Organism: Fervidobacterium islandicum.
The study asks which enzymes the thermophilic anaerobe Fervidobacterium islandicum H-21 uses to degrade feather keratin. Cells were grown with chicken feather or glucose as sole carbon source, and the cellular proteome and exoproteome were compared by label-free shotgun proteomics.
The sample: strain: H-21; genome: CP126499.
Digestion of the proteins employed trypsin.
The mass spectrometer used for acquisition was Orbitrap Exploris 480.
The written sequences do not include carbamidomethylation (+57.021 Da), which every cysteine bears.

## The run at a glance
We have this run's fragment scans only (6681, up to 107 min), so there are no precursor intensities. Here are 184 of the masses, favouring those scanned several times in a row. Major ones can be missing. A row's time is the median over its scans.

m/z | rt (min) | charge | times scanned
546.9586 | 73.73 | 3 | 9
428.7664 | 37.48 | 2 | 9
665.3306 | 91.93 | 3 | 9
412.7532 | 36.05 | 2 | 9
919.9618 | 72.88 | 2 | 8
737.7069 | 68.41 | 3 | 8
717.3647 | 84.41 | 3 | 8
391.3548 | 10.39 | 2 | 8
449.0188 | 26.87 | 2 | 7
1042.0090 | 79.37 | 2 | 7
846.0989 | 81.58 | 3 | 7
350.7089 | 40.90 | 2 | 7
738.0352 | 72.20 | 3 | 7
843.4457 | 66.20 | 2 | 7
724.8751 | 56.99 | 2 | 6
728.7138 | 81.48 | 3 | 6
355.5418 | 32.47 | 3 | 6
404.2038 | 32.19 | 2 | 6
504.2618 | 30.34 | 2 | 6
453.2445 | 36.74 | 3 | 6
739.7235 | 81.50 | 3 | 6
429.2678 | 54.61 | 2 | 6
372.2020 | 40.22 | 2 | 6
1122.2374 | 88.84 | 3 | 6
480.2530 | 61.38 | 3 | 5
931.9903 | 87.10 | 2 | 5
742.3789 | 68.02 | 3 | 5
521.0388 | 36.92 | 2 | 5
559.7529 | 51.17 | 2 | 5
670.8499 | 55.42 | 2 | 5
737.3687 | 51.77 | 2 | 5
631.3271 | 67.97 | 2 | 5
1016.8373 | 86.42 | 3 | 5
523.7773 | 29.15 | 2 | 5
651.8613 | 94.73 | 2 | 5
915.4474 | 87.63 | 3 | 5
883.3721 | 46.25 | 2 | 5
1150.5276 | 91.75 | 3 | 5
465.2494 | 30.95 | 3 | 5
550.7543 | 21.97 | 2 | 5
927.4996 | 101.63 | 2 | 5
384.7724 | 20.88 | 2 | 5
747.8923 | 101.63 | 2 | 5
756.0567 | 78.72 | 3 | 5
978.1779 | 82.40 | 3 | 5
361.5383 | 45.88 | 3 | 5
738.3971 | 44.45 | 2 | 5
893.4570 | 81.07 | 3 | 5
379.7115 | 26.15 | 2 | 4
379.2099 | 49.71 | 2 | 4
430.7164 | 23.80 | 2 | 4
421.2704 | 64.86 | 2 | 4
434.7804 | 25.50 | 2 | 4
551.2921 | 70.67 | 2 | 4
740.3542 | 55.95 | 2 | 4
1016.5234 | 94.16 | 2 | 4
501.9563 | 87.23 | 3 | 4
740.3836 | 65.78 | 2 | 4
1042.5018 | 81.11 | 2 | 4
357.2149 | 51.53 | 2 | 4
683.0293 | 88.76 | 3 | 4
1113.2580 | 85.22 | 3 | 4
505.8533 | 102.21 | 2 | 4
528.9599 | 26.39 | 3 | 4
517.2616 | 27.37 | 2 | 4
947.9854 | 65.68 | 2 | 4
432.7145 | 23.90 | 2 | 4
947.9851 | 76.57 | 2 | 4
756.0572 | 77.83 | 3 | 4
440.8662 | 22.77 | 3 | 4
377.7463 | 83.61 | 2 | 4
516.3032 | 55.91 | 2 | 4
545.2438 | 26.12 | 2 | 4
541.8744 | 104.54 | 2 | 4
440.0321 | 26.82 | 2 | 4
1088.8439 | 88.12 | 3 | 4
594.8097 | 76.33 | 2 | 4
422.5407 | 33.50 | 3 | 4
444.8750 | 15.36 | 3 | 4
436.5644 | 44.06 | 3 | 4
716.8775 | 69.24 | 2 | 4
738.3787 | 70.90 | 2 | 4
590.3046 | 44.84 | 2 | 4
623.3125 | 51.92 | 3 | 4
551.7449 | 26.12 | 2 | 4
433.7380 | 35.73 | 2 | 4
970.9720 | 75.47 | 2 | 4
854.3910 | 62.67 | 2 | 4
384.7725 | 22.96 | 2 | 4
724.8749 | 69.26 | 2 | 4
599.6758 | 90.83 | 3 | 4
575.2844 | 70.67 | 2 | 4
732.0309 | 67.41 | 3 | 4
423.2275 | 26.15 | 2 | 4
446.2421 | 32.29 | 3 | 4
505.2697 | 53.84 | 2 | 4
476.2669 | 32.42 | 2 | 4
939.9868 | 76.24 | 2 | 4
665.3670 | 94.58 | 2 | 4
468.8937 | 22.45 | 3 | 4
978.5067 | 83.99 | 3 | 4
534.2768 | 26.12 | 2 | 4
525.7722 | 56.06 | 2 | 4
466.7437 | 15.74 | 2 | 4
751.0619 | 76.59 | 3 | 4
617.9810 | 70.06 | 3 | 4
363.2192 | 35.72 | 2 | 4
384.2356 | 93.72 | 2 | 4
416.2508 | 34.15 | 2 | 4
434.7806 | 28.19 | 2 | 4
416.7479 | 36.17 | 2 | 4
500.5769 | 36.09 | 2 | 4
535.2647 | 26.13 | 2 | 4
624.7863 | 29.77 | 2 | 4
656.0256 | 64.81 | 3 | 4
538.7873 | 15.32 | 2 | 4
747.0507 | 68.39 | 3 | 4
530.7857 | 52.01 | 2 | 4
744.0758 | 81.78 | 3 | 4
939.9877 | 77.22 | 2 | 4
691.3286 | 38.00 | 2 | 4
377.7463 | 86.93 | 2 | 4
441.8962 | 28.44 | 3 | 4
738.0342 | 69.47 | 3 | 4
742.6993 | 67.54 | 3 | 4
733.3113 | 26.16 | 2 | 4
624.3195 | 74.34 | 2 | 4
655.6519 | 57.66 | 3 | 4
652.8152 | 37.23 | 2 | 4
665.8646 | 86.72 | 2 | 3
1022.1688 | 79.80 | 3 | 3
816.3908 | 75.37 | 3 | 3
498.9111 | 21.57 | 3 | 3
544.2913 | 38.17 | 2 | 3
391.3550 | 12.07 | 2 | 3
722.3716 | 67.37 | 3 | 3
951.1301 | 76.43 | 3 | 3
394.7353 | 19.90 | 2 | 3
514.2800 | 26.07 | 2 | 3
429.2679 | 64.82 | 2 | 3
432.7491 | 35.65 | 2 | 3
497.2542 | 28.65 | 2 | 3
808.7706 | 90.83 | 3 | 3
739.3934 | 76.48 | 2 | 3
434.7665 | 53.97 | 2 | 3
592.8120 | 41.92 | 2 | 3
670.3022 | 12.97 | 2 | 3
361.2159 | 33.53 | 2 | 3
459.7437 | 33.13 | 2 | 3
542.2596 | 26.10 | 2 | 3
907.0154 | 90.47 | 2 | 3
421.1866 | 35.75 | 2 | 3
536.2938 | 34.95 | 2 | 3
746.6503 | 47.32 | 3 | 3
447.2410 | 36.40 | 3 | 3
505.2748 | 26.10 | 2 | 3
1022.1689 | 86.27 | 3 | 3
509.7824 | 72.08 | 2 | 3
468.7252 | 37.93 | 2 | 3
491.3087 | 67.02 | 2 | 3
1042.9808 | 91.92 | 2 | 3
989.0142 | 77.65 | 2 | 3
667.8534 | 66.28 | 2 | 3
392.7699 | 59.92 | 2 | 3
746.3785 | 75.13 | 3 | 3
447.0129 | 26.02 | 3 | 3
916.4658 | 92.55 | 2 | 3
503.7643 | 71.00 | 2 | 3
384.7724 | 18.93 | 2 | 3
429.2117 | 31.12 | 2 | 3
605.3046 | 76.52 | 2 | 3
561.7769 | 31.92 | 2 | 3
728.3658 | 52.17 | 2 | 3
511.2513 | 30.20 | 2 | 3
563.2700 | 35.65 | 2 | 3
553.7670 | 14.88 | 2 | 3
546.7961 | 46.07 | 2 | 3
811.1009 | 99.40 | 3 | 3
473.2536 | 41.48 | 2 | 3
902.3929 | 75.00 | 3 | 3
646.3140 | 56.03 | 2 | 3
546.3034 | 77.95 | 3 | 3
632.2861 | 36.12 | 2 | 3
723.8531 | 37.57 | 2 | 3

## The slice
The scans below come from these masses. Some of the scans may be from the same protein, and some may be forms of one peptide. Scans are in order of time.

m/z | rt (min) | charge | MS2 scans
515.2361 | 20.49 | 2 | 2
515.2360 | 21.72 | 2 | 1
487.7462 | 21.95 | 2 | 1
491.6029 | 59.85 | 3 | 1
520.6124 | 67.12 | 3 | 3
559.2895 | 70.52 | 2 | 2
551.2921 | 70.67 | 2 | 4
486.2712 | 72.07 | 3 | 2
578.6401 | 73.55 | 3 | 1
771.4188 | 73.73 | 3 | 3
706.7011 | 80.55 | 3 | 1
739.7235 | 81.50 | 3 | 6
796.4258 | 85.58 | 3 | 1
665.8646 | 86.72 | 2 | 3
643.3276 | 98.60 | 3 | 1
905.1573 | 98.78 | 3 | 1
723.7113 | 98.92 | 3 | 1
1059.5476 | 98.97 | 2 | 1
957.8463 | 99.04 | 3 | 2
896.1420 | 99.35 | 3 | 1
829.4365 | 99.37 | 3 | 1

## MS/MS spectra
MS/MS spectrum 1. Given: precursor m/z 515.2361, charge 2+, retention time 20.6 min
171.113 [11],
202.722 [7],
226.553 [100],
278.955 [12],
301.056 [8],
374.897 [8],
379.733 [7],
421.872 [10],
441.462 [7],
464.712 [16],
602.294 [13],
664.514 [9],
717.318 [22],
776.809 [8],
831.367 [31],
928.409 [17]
Leading candidate: TPNDTYYR
Estimated confidence: 99%
Alternatives: none close
Peaks accounted for: 602.29 [y4]; 717.32 [y5]; 831.37 [y6]; 928.41 [y7]; 464.71 [y7++]; 171.11 [a2]

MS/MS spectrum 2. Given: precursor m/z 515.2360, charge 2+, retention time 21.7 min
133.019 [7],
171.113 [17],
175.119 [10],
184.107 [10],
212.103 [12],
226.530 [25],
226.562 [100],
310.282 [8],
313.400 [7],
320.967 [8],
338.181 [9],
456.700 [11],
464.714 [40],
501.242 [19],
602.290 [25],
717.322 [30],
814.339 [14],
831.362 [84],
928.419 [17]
Same precursor as scan 1. The peaks in common include that scan's y4, y5, y6, y7 and y7++.
Leading candidate: TPNDTYYR
Estimated confidence: 99%
Alternatives: none close
Peaks accounted for: 175.12 [y1]; 338.18 [y2]; 501.24 [y3]; 602.29 [y4]; 717.32 [y5]; 831.36 [y6]; 928.42 [y7]; 464.71 [y7++]; 814.34 [y6-NH3]; 171.11 [a2]; 184.11 [int(PN-CO)]; 212.10 [int(PN)]

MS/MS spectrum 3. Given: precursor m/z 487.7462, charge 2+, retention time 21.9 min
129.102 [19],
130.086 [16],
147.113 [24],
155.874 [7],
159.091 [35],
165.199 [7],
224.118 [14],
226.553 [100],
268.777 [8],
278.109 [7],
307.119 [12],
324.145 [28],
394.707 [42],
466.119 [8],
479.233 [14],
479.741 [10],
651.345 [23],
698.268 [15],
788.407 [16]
Leading candidate: WHYNNIK
Estimated confidence: 95%
Alternatives: none close
Peaks accounted for: 147.11 [y1]; 651.35 [y5]; 788.41 [y6]; 394.71 [y6++]; 324.15 [b2]; 129.10 [y1-H2O]; 130.09 [y1-NH3]; 698.27 [b5-NH3]; 479.23 [precursor-NH3++]; 159.09 [immonium W]

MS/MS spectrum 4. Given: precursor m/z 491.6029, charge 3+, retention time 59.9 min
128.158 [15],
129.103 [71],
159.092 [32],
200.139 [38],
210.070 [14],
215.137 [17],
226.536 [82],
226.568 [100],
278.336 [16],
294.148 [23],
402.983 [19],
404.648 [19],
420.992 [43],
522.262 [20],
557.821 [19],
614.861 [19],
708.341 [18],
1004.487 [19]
Leading candidate: NIKLPQAWDIM(+15.99)K
Estimated confidence: 90%
Alternatives: none close
Peaks accounted for: 294.15 [y2]; 522.26 [y4]; 708.34 [y5]; 1004.49 [y8]; 129.10 [y1-H2O]; 200.14 [a2]; 159.09 [immonium W]

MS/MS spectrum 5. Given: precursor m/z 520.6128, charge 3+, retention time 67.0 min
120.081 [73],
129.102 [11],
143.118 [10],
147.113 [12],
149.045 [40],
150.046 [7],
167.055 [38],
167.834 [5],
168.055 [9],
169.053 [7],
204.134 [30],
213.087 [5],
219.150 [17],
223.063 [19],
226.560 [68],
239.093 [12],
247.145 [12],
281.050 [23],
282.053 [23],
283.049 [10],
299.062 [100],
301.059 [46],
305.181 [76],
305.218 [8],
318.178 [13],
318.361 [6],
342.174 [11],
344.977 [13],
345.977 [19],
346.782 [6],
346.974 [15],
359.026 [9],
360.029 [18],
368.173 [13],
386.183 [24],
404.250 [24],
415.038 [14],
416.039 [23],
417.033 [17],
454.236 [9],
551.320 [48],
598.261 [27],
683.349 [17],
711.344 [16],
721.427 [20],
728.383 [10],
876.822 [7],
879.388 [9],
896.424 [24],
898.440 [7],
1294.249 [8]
Leading candidate: FTHPDLQGIFVTGK
Estimated confidence: 99%
Alternatives: none close
Peaks accounted for: 147.11 [y1]; 204.13 [y2]; 305.18 [y3]; 404.25 [y4]; 551.32 [y5]; 721.43 [y7]; 386.18 [b3]; 598.26 [b5]; 711.34 [b6]; 896.42 [b8]; 129.10 [y1-H2O]; 368.17 [b3-H2O]; 683.35 [a6]; 318.18 [int(GIF)]; 120.08 [immonium F]

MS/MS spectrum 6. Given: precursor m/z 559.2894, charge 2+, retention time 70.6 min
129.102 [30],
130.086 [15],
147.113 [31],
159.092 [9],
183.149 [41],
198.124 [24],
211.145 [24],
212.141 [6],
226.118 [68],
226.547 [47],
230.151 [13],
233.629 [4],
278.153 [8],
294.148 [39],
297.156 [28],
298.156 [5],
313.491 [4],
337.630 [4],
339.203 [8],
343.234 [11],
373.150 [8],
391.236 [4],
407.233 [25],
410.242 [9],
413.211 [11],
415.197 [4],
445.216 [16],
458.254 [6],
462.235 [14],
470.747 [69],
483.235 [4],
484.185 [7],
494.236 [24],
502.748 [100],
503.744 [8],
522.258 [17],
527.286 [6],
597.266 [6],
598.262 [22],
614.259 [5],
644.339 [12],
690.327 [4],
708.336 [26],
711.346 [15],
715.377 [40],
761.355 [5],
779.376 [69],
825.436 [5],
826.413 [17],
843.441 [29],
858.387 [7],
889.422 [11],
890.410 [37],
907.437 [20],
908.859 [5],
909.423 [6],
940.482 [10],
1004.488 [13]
Compared with scan 4, this peptide measures about 355.22 Da lighter. The peaks in common include that scan's y2, y4, y5 and y8.
Leading candidate: LPQAWDIM(+15.99)K
Estimated confidence: 99%
Alternatives: none close
Peaks accounted for: 147.11 [y1]; 294.15 [y2]; 407.23 [y3]; 522.26 [y4]; 708.34 [y5]; 779.38 [y6]; 907.44 [y7]; 1004.49 [y8]; 502.75 [y8++]; 211.15 [b2]; 339.20 [b3]; 410.24 [b4]; 711.35 [b6]; 129.10 [y1-H2O]; 130.09 [y1-NH3]; 230.15 [y2-CH4SO]; 343.23 [y3-CH4SO]; 644.34 [y5-CH4SO]; 690.33 [y5-H2O]; 715.38 [y6-CH4SO]; 761.36 [y6-H2O]; 843.44 [y7-CH4SO]; 889.42 [y7-H2O]; 890.41 [y7-NH3]; 445.22 [y7-H2O++]; 470.75 [y8-CH4SO++]; 494.24 [y8-NH3++]; 183.15 [a2]; 198.12 [int(PQ-CO)]; 226.12 [int(PQ)]; 297.16 [int(PQA)]; 373.15 [int(AWD)]; 415.20 [int(WDI)]; 483.24 [int(PQAW)]; 598.26 [int(PQAWD)]; 159.09 [immonium W]

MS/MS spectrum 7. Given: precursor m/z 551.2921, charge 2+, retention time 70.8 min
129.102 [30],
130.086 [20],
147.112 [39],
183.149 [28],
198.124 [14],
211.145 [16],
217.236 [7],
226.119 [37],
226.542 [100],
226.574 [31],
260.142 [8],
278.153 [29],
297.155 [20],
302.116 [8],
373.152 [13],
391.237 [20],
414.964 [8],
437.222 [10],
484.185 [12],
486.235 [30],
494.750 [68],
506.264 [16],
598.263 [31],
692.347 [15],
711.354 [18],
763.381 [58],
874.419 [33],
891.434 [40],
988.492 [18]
Relative to scan 6, the neutral mass is about 15.99 Da lighter. Recurring here: that scan's b2 and y1. Moved by the same mass: scan 6's y2 to 278.15, y3 to 391.24, y4 to 506.26, y5 to 692.35, y6 to 763.38.
Leading candidate: LPQAWDIMK
Estimated confidence: 99%
Alternatives: none close
Peaks accounted for: 147.11 [y1]; 278.15 [y2]; 391.24 [y3]; 506.26 [y4]; 692.35 [y5]; 763.38 [y6]; 891.43 [y7]; 988.49 [y8]; 494.75 [y8++]; 211.15 [b2]; 129.10 [y1-H2O]; 130.09 [y1-NH3]; 260.14 [y2-H2O]; 874.42 [y7-NH3]; 437.22 [y7-H2O++]; 486.24 [y8-NH3++]; 183.15 [a2]; 198.12 [int(PQ-CO)]; 226.12 [int(PQ)]; 297.16 [int(PQA)]; 302.12 [int(WD)]; 373.15 [int(AWD)]; 598.26 [int(PQAWD)]

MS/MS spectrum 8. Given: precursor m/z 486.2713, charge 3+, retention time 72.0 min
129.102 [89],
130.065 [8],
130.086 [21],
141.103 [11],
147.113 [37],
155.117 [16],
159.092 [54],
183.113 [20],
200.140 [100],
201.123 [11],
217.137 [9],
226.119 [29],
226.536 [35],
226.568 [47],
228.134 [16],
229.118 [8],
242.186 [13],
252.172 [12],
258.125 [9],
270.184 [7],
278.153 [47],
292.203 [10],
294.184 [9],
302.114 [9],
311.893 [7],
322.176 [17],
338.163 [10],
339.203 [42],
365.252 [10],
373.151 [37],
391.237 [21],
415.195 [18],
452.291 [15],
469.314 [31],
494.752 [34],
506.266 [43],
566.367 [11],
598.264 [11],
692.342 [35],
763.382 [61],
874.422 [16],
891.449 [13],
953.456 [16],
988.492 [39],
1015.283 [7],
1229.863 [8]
Compared with scan 4, the neutral mass is about 15.99 Da lighter. Moved by the same mass: that scan's y2 to 278.15, y4 to 506.27, y5 to 692.34, y8 to 988.49.
Leading candidate: NIKLPQAWDIMK
Estimated confidence: 99%
Alternatives: none close
Peaks accounted for: 147.11 [y1]; 278.15 [y2]; 391.24 [y3]; 506.27 [y4]; 692.34 [y5]; 763.38 [y6]; 891.45 [y7]; 988.49 [y8]; 494.75 [y8++]; 228.13 [b2]; 469.31 [b4]; 566.37 [b5]; 129.10 [y1-H2O]; 130.09 [y1-NH3]; 338.16 [y5-NH3++]; 874.42 [y7-NH3]; 339.20 [b3-NH3]; 452.29 [b4-NH3]; 200.14 [a2]; 201.12 [int(DI-CO)]; 226.12 [int(PQ)]; 229.12 [int(DI)]; 242.19 [int(IK)]; 258.13 [int(AW)]; 302.11 [int(WD)]; 373.15 [int(AWD)]; 415.20 [int(WDI)]; 598.26 [int(PQAWD)]; 159.09 [immonium W]

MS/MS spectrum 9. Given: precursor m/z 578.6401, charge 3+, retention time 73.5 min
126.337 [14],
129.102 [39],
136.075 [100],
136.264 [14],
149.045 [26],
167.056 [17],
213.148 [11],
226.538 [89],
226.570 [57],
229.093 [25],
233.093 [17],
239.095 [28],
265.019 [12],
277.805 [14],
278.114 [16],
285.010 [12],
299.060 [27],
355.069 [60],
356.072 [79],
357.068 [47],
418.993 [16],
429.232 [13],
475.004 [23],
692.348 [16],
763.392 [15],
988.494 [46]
Against scan 8, the neutral mass is about 277.11 Da heavier. Recurring here: scan 8's y5, y6 and y8.
Leading candidate: YNNIKLPQAWDIMK
Estimated confidence: 90%
Alternatives: none close
Peaks accounted for: 692.35 [y5]; 763.39 [y6]; 988.49 [y8]; 278.11 [b2]; 129.10 [y1-H2O]; 136.08 [immonium Y]

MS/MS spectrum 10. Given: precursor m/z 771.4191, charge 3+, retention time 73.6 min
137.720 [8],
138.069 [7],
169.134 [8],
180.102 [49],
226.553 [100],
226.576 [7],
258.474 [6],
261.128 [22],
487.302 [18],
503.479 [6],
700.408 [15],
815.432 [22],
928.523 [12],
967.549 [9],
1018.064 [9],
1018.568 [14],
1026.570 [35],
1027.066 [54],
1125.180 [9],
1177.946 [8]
Leading candidate: IM(+15.99)PIRVLGADGSGTLDNVAAGIR
Estimated confidence: 60%
Alternatives: none close
Peaks accounted for: 487.30 [y5]; 700.41 [y7]; 815.43 [y8]; 928.52 [y9]; 1026.57 [y21++]; 261.13 [b2]; 1018.06 [y21-NH3++]; 1018.57 [y21-NH3++ M+1]; 1027.07 [y21++ M+1]

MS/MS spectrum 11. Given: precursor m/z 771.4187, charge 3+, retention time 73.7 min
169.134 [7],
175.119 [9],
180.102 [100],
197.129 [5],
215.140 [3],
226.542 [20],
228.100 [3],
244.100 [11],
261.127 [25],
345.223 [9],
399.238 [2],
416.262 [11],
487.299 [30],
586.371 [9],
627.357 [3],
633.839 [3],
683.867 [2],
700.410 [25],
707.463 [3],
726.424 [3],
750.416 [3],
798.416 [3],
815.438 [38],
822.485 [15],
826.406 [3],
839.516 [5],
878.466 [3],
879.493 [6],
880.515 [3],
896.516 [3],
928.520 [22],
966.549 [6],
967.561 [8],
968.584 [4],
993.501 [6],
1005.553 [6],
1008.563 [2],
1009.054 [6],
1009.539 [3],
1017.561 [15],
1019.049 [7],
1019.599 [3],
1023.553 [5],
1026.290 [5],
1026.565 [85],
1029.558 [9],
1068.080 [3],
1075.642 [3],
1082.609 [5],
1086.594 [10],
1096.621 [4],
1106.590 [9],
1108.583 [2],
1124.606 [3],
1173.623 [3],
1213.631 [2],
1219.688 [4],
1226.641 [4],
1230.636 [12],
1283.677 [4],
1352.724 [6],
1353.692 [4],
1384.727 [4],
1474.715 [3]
Leading candidate: IM(+15.99)PIRVLGADGSGTLDNVAAGIR
Estimated confidence: 99%
Alternatives: none close
Peaks accounted for: 175.12 [y1]; 345.22 [y3]; 416.26 [y4]; 487.30 [y5]; 586.37 [y6]; 700.41 [y7]; 815.44 [y8]; 928.52 [y9]; 1029.56 [y10]; 1086.59 [y11]; 1173.62 [y12]; 1230.64 [y13]; 1026.57 [y21++]; 261.13 [b2]; 627.36 [b5]; 726.42 [b6]; 839.52 [b7]; 1082.61 [b10]; 1226.64 [b12]; 1283.68 [b13]; 1384.73 [b14]; 399.24 [y4-NH3]; 798.42 [y8-NH3]; 1213.63 [y13-NH3]; 1017.56 [y21-H2O++]; 197.13 [b2-CH4SO]; 822.49 [b7-NH3]; 683.87 [b14-H2O++]; 215.14 [int(TL)]

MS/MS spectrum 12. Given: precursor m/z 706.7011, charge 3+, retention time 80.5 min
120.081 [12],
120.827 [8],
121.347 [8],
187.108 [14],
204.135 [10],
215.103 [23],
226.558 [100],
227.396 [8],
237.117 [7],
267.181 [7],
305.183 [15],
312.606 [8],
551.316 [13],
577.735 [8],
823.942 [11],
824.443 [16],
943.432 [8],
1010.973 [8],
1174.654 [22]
Relative to scan 5, this peptide measures about 558.26 Da heavier. Shared peaks include that scan's y2, y3 and y5.
Leading candidate: VDTGVSFTHPDLQGIFVTGK
Estimated confidence: 90%
Alternatives: none close
Peaks accounted for: 204.14 [y2]; 305.18 [y3]; 551.32 [y5]; 1174.65 [y11]; 823.94 [y15++]; 215.10 [b2]; 187.11 [a2]; 120.08 [immonium F]; 824.44 [y15++ M+1]

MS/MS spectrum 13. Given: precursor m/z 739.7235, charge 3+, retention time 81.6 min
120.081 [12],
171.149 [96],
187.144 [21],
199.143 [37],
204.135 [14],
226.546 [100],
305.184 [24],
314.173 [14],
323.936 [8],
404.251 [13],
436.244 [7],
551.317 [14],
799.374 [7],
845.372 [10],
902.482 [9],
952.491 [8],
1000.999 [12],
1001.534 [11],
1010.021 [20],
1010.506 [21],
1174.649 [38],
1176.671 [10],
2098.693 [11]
Against scan 12, this peptide measures about 99.07 Da heavier. Shared peaks include that scan's y2, y3, y5 and y11. Shifted by that mass: scan 12's b2 to 314.17 (b3 here).
Leading candidate: VVDTGVSFTHPDLQGIFVTGK
Estimated confidence: 90%
Alternatives: none close
Peaks accounted for: 204.14 [y2]; 305.18 [y3]; 404.25 [y4]; 551.32 [y5]; 1174.65 [y11]; 952.49 [y18++]; 1010.02 [y19++]; 199.14 [b2]; 314.17 [b3]; 1001.00 [y19-H2O++]; 171.15 [a2]; 120.08 [immonium F]

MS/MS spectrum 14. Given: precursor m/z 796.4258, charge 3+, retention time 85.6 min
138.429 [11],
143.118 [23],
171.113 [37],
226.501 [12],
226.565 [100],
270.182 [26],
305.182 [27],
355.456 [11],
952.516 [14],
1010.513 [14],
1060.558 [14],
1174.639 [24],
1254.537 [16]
Leading candidate: VAVVDTGVSFTHPDLQGIFVTGK
Estimated confidence: 60%
Alternatives: none close
Peaks accounted for: 305.18 [y3]; 1174.64 [y11]; 952.52 [y18++]; 171.11 [b2]; 270.18 [b3]; 1060.56 [y10-NH3]; 143.12 [a2]

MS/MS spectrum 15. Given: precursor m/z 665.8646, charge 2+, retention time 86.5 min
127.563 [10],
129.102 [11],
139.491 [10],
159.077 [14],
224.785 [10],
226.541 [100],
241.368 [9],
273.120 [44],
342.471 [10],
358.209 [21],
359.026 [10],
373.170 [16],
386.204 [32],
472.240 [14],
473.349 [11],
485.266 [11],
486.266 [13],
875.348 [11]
Leading candidate: SANIVVAVVDTGVS
Estimated confidence: 80%
Alternatives: none close
Peaks accounted for: 159.08 [b2]; 273.12 [b3]; 386.20 [b4]; 485.27 [b5]; 358.21 [a4]; 373.17 [int(VDTG)]

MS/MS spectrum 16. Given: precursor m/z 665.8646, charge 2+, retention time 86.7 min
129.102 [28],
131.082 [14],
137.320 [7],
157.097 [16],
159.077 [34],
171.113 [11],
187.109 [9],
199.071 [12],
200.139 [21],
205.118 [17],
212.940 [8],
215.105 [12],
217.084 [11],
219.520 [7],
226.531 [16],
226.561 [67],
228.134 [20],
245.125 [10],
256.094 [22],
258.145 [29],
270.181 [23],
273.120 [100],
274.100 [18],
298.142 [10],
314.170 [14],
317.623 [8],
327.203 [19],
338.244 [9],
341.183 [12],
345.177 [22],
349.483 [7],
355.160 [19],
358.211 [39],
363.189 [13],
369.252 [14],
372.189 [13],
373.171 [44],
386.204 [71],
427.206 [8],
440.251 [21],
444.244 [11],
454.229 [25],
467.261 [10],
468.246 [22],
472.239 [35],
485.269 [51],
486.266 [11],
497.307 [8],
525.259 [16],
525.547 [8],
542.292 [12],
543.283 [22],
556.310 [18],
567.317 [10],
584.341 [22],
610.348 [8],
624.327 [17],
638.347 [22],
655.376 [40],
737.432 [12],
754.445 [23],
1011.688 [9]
Leading candidate: SANIVVAVVDTGVS
Estimated confidence: 99%
Alternatives: none close
Peaks accounted for: 205.12 [y2]; 363.19 [y4]; 159.08 [b2]; 273.12 [b3]; 386.20 [b4]; 485.27 [b5]; 584.34 [b6]; 655.38 [b7]; 754.45 [b8]; 187.11 [y2-H2O]; 345.18 [y4-H2O]; 256.09 [b3-NH3]; 467.26 [b5-H2O]; 468.25 [b5-NH3]; 567.32 [b6-NH3]; 638.35 [b7-NH3]; 131.08 [a2]; 245.13 [a3]; 358.21 [a4]; 129.10 [int(GV-CO)]; 157.10 [int(GV)]; 171.11 [int(VA)]; 200.14 [int(NI-CO)]; 215.11 [int(VD)]; 228.13 [int(NI)]; 258.15 [int(TGV)]; 270.18 [int(VVA)]; 314.17 [int(VVD)]; 327.20 [int(NIV)]; 369.25 [int(VVAV)]; 373.17 [int(VDTG)]

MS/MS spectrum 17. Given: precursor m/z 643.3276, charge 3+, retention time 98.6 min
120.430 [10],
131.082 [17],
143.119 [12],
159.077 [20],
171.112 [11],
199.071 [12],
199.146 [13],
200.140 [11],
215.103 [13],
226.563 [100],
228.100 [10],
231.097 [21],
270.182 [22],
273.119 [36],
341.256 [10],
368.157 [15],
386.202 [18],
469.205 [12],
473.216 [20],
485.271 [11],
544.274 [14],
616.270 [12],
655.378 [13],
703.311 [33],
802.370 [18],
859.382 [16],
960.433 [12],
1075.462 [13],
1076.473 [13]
Compared with scan 16, the neutral mass is about 597.25 Da heavier. The peaks in common include that scan's b2, b3, b4, b5 and b7. Shifted by that mass: that scan's y2 to 802.37 (y7 here), y4 to 960.43 (y9 here).
Leading candidate: SANIVVAVVDTGVSFTHPD
Estimated confidence: 99%
Alternatives: none close
Peaks accounted for: 231.10 [y2]; 368.16 [y3]; 469.21 [y4]; 616.27 [y5]; 703.31 [y6]; 802.37 [y7]; 859.38 [y8]; 960.43 [y9]; 1075.46 [y10]; 159.08 [b2]; 273.12 [b3]; 386.20 [b4]; 485.27 [b5]; 655.38 [b7]; 131.08 [a2]; 143.12 [int(VA-CO)]; 171.11 [int(VA)]; 199.15 [int(VV)]; 215.10 [int(VD)]; 270.18 [int(VVA)]; 473.22 [int(SFTH)]; 1076.47 [y10 M+1]

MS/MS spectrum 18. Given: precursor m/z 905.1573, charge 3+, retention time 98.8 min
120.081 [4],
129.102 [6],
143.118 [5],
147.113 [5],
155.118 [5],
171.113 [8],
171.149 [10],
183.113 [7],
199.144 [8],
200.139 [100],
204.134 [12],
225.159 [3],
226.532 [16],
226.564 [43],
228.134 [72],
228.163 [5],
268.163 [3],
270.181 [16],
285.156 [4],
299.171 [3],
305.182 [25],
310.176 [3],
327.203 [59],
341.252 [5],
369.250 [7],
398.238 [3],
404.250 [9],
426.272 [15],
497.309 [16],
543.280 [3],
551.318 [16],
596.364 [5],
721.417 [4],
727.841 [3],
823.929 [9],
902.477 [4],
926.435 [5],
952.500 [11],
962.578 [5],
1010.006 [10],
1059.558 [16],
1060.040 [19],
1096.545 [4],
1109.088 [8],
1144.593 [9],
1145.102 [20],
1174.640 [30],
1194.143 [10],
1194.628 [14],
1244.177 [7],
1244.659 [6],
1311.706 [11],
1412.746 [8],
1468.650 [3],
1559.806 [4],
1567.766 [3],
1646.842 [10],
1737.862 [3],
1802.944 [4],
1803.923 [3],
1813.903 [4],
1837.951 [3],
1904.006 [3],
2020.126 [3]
Compared with scan 13, the neutral mass is about 496.30 Da heavier. Shared peaks include scan 13's y2, y3, y4, y5, y11, y18++ and y19++.
Leading candidate: NIVVAVVDTGVSFTHPDLQGIFVTGK
Estimated confidence: 99%
Alternatives: none close
Peaks accounted for: 147.11 [y1]; 204.13 [y2]; 305.18 [y3]; 404.25 [y4]; 551.32 [y5]; 721.42 [y7]; 962.58 [y9]; 1174.64 [y11]; 1311.71 [y12]; 1412.75 [y13]; 1559.81 [y14]; 1646.84 [y15]; 823.93 [y15++]; 1802.94 [y17]; 1904.01 [y18]; 952.50 [y18++]; 1010.01 [y19++]; 1059.56 [y20++]; 1109.09 [y21++]; 1144.59 [y22++]; 1194.14 [y23++]; 228.13 [b2]; 327.20 [b3]; 426.27 [b4]; 497.31 [b5]; 129.10 [y1-H2O]; 310.18 [b3-NH3]; 200.14 [a2]; 143.12 [int(VA-CO)]; 171.11 [int(VA)]; 171.15 [int(VV-CO)]; 199.14 [int(VV)]; 270.18 [int(VVA)]; 299.17 [int(LQG)]; 369.25 [int(VVAV)]; 120.08 [immonium F]; 1145.10 [y22++ M+1]

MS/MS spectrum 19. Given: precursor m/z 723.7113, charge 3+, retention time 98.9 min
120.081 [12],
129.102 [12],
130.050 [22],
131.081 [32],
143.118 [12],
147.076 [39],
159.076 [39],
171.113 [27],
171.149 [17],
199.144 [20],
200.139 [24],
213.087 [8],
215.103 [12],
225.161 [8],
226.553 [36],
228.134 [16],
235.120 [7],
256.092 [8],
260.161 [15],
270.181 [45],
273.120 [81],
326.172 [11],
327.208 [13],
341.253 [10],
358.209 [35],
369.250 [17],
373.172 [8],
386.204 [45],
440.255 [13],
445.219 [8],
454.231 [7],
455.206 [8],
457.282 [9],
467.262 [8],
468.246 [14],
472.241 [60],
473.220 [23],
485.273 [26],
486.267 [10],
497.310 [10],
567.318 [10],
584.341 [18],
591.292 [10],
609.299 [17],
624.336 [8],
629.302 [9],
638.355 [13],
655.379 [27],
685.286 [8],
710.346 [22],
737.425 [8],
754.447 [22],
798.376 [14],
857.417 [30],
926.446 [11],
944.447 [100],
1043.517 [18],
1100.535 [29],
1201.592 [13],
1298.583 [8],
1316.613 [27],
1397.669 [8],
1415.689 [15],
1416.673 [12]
Compared with scan 17, this peptide measures about 241.15 Da heavier. Shared peaks include scan 17's b2, b3, b4, b5 and b7. Shifted by that mass: scan 17's y2 to 472.24 (y4 here), y3 to 609.30 (y5 here), y4 to 710.35 (y6 here), y5 to 857.42 (y7 here), y6 to 944.45 (y8 here).
Leading candidate: SANIVVAVVDTGVSFTHPDLQ
Estimated confidence: 99%
Alternatives: none close
Peaks accounted for: 147.08 [y1]; 260.16 [y2]; 472.24 [y4]; 609.30 [y5]; 710.35 [y6]; 857.42 [y7]; 944.45 [y8]; 1043.52 [y9]; 1100.54 [y10]; 1201.59 [y11]; 1316.61 [y12]; 1415.69 [y13]; 159.08 [b2]; 273.12 [b3]; 386.20 [b4]; 485.27 [b5]; 584.34 [b6]; 655.38 [b7]; 754.45 [b8]; 130.05 [y1-NH3]; 454.23 [y4-H2O]; 591.29 [y5-H2O]; 926.45 [y8-H2O]; 1397.67 [y13-H2O]; 256.09 [b3-NH3]; 467.26 [b5-H2O]; 468.25 [b5-NH3]; 567.32 [b6-NH3]; 638.36 [b7-NH3]; 737.43 [b8-NH3]; 131.08 [a2]; 358.21 [a4]; 143.12 [int(VA-CO)]; 171.11 [int(VA)]; 171.15 [int(VV-CO)]; 199.14 [int(VV)]; 200.14 [int(NI-CO)]; 213.09 [int(PD)]; 215.10 [int(VD)]; 228.13 [int(NI)]; 235.12 [int(HP)]; 270.18 [int(VVA)]; 326.17 [int(PDL)]; 369.25 [int(VVAV)]; 373.17 [int(VDTG)]; 120.08 [immonium F]

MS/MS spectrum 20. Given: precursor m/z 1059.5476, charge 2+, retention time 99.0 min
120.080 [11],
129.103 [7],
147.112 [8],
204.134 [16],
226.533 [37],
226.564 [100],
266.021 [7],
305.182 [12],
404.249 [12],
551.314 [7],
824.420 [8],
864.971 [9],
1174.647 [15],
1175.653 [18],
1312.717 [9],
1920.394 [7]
The same neutral mass as scan 12, in a different charge state, but 18 min later. The peaks in common include scan 12's y2, y3, y5 and y11.
Leading candidate: VDTGVSFTHPDLQGIFVTGK
Estimated confidence: 90%
Alternatives: none close
Peaks accounted for: 147.11 [y1]; 204.13 [y2]; 305.18 [y3]; 404.25 [y4]; 551.31 [y5]; 1174.65 [y11]; 129.10 [y1-H2O]; 120.08 [immonium F]; 1175.65 [y11 M+1]

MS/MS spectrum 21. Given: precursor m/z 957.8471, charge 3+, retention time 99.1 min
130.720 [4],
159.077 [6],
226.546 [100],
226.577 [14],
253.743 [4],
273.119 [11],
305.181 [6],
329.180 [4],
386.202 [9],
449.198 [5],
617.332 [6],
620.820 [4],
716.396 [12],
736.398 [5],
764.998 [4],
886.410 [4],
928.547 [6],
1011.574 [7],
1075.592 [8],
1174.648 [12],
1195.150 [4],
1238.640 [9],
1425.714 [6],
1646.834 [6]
Relative to scan 18, this peptide measures about 158.07 Da heavier. The peaks in common include that scan's y3, y11 and y15. Moved by the same mass: scan 18's b2 to 386.20 (b4 here).
Leading candidate: SANIVVAVVDTGVSFTHPDLQGIFVTGK
Estimated confidence: 60%
Alternatives: none close
Peaks accounted for: 305.18 [y3]; 1174.65 [y11]; 1646.83 [y15]; 159.08 [b2]; 273.12 [b3]; 386.20 [b4]

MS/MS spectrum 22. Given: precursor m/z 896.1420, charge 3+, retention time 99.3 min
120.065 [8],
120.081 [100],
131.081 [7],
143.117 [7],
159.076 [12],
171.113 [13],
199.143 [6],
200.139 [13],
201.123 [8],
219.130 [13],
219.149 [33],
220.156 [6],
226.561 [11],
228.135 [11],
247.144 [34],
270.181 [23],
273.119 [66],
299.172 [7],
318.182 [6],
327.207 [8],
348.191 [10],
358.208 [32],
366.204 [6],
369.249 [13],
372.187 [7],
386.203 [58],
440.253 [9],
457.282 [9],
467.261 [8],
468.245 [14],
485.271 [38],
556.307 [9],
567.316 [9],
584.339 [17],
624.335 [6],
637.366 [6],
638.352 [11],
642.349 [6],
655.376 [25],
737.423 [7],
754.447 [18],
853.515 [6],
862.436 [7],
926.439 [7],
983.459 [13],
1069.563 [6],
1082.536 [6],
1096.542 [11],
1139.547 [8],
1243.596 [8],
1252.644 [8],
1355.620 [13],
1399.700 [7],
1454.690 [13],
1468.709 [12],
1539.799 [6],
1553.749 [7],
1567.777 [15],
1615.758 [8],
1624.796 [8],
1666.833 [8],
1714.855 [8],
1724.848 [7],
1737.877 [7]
Compared with scan 19, the neutral mass is about 517.29 Da heavier. The peaks in common include that scan's b2, b3, b4, b5, b6, b7 and b8.
Leading candidate: SANIVVAVVDTGVSFTHPDLQGIFVT
Estimated confidence: 90%
Alternatives: none close
Peaks accounted for: 120.07 [y1]; 366.20 [y3]; 159.08 [b2]; 273.12 [b3]; 386.20 [b4]; 485.27 [b5]; 584.34 [b6]; 655.38 [b7]; 754.45 [b8]; 853.52 [b9]; 201.12 [y2-H2O]; 348.19 [y3-H2O]; 467.26 [b5-H2O]; 468.25 [b5-NH3]; 567.32 [b6-NH3]; 637.37 [b7-H2O]; 638.35 [b7-NH3]; 737.42 [b8-NH3]; 131.08 [a2]; 358.21 [a4]; 143.12 [int(VA-CO)]; 171.11 [int(VA)]; 199.14 [int(VV)]; 200.14 [int(NI-CO)]; 219.15 [int(FV-CO)]; 228.14 [int(NI)]; 247.14 [int(FV)]; 270.18 [int(VVA)]; 299.17 [int(ANI)]; 318.18 [int(GIF)]; 369.25 [int(VVAV)]; 624.34 [int(PDLQGI)]; 120.08 [immonium F]

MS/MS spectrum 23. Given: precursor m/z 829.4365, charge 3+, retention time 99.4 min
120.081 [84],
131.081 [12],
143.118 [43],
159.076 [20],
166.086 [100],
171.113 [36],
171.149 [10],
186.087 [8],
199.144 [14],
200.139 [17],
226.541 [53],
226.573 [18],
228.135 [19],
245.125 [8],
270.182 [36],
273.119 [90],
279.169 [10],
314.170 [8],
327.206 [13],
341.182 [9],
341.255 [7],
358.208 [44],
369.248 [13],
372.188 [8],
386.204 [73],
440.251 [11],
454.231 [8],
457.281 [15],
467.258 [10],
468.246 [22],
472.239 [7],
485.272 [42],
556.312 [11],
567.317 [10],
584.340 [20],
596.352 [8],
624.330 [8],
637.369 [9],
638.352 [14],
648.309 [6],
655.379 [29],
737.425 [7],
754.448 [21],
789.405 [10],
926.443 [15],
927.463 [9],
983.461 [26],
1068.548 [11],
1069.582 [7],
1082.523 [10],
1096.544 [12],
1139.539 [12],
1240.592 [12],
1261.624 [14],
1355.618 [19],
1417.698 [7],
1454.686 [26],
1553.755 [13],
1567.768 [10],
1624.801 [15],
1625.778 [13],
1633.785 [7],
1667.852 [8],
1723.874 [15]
Against scan 22, this peptide measures about 200.12 Da lighter. Shared peaks include scan 22's b2, b3, b4, b5, b6, b7 and b8. Shifted by that mass: scan 22's y3 to 166.09 (y1 here).
Leading candidate: SANIVVAVVDTGVSFTHPDLQGIF
Estimated confidence: 99%
Alternatives: none close
Peaks accounted for: 166.09 [y1]; 279.17 [y2]; 789.41 [y7]; 1261.62 [y11]; 1417.70 [y13]; 1633.79 [y15]; 159.08 [b2]; 273.12 [b3]; 386.20 [b4]; 485.27 [b5]; 584.34 [b6]; 655.38 [b7]; 754.45 [b8]; 1069.58 [b11]; 467.26 [b5-H2O]; 468.25 [b5-NH3]; 567.32 [b6-NH3]; 637.37 [b7-H2O]; 638.35 [b7-NH3]; 737.43 [b8-NH3]; 131.08 [a2]; 245.13 [a3]; 358.21 [a4]; 143.12 [int(VA-CO)]; 171.11 [int(VA)]; 171.15 [int(VV-CO)]; 186.09 [int(AN)]; 199.14 [int(VV)]; 200.14 [int(NI-CO)]; 228.14 [int(NI)]; 270.18 [int(VVA)]; 314.17 [int(VVD)]; 369.25 [int(VVAV)]; 454.23 [int(PDLQ)]; 120.08 [immonium F]

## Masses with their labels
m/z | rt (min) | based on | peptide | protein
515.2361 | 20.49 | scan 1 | TPNDTYYR | S8 family serine peptidase (A0AAI8CLQ9)
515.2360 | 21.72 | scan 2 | TPNDTYYR | S8 family serine peptidase (A0AAI8CLQ9)
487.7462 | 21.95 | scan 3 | WHYNNIK | S8 family serine peptidase (A0AAI8CLQ9)
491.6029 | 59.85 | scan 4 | NIKLPQAWDIM(+15.99)K | S8 family serine peptidase (A0AAI8CLQ9)
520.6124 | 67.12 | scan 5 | FTHPDLQGIFVTGK | S8 family serine peptidase (A0AAI8CLQ9)
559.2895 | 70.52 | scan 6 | LPQAWDIM(+15.99)K | S8 family serine peptidase (A0AAI8CLQ9)
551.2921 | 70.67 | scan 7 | LPQAWDIMK | S8 family serine peptidase (A0AAI8CLQ9)
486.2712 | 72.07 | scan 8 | NIKLPQAWDIMK | S8 family serine peptidase (A0AAI8CLQ9)
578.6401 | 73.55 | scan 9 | YNNIKLPQAWDIMK | S8 family serine peptidase (A0AAI8CLQ9)
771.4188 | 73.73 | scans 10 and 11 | IM(+15.99)PIRVLGADGSGTLDNVAAGIR | S8 family serine peptidase (A0AAI8CLQ9)
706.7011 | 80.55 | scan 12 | VDTGVSFTHPDLQGIFVTGK | S8 family serine peptidase (A0AAI8CLQ9)
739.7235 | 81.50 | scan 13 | VVDTGVSFTHPDLQGIFVTGK | S8 family serine peptidase (A0AAI8CLQ9)
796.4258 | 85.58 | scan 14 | VAVVDTGVSFTHPDLQGIFVTGK (uncertain) | S8 family serine peptidase (A0AAI8CLQ9), if the peptide is right
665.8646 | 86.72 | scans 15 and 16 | SANIVVAVVDTGVS | S8 family serine peptidase (A0AAI8CLQ9)
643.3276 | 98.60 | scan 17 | SANIVVAVVDTGVSFTHPD | S8 family serine peptidase (A0AAI8CLQ9)
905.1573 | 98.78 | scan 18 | NIVVAVVDTGVSFTHPDLQGIFVTGK | S8 family serine peptidase (A0AAI8CLQ9)
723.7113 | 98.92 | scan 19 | SANIVVAVVDTGVSFTHPDLQ | S8 family serine peptidase (A0AAI8CLQ9)
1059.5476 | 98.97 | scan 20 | VDTGVSFTHPDLQGIFVTGK | S8 family serine peptidase (A0AAI8CLQ9)
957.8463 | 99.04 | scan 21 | SANIVVAVVDTGVSFTHPDLQGIFVTGK (uncertain) | S8 family serine peptidase (A0AAI8CLQ9), if the peptide is right
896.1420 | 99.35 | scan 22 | SANIVVAVVDTGVSFTHPDLQGIFVT | S8 family serine peptidase (A0AAI8CLQ9)
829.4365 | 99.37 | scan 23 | SANIVVAVVDTGVSFTHPDLQGIF | S8 family serine peptidase (A0AAI8CLQ9)

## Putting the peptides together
- Scans 1, 2, 3, 4, 5, 6, 7, 8, 9, 11, 12, 13, 16, 17, 18, 19, 20, 22 and 23: 15 peptides of S8 family serine peptidase (NA23_05775, A0AAI8CLQ9). These scans cover residues 119-126, 129-172 and 220-242 of its 439 residues. Scans 10, 14, 15 and 21 may belong here too.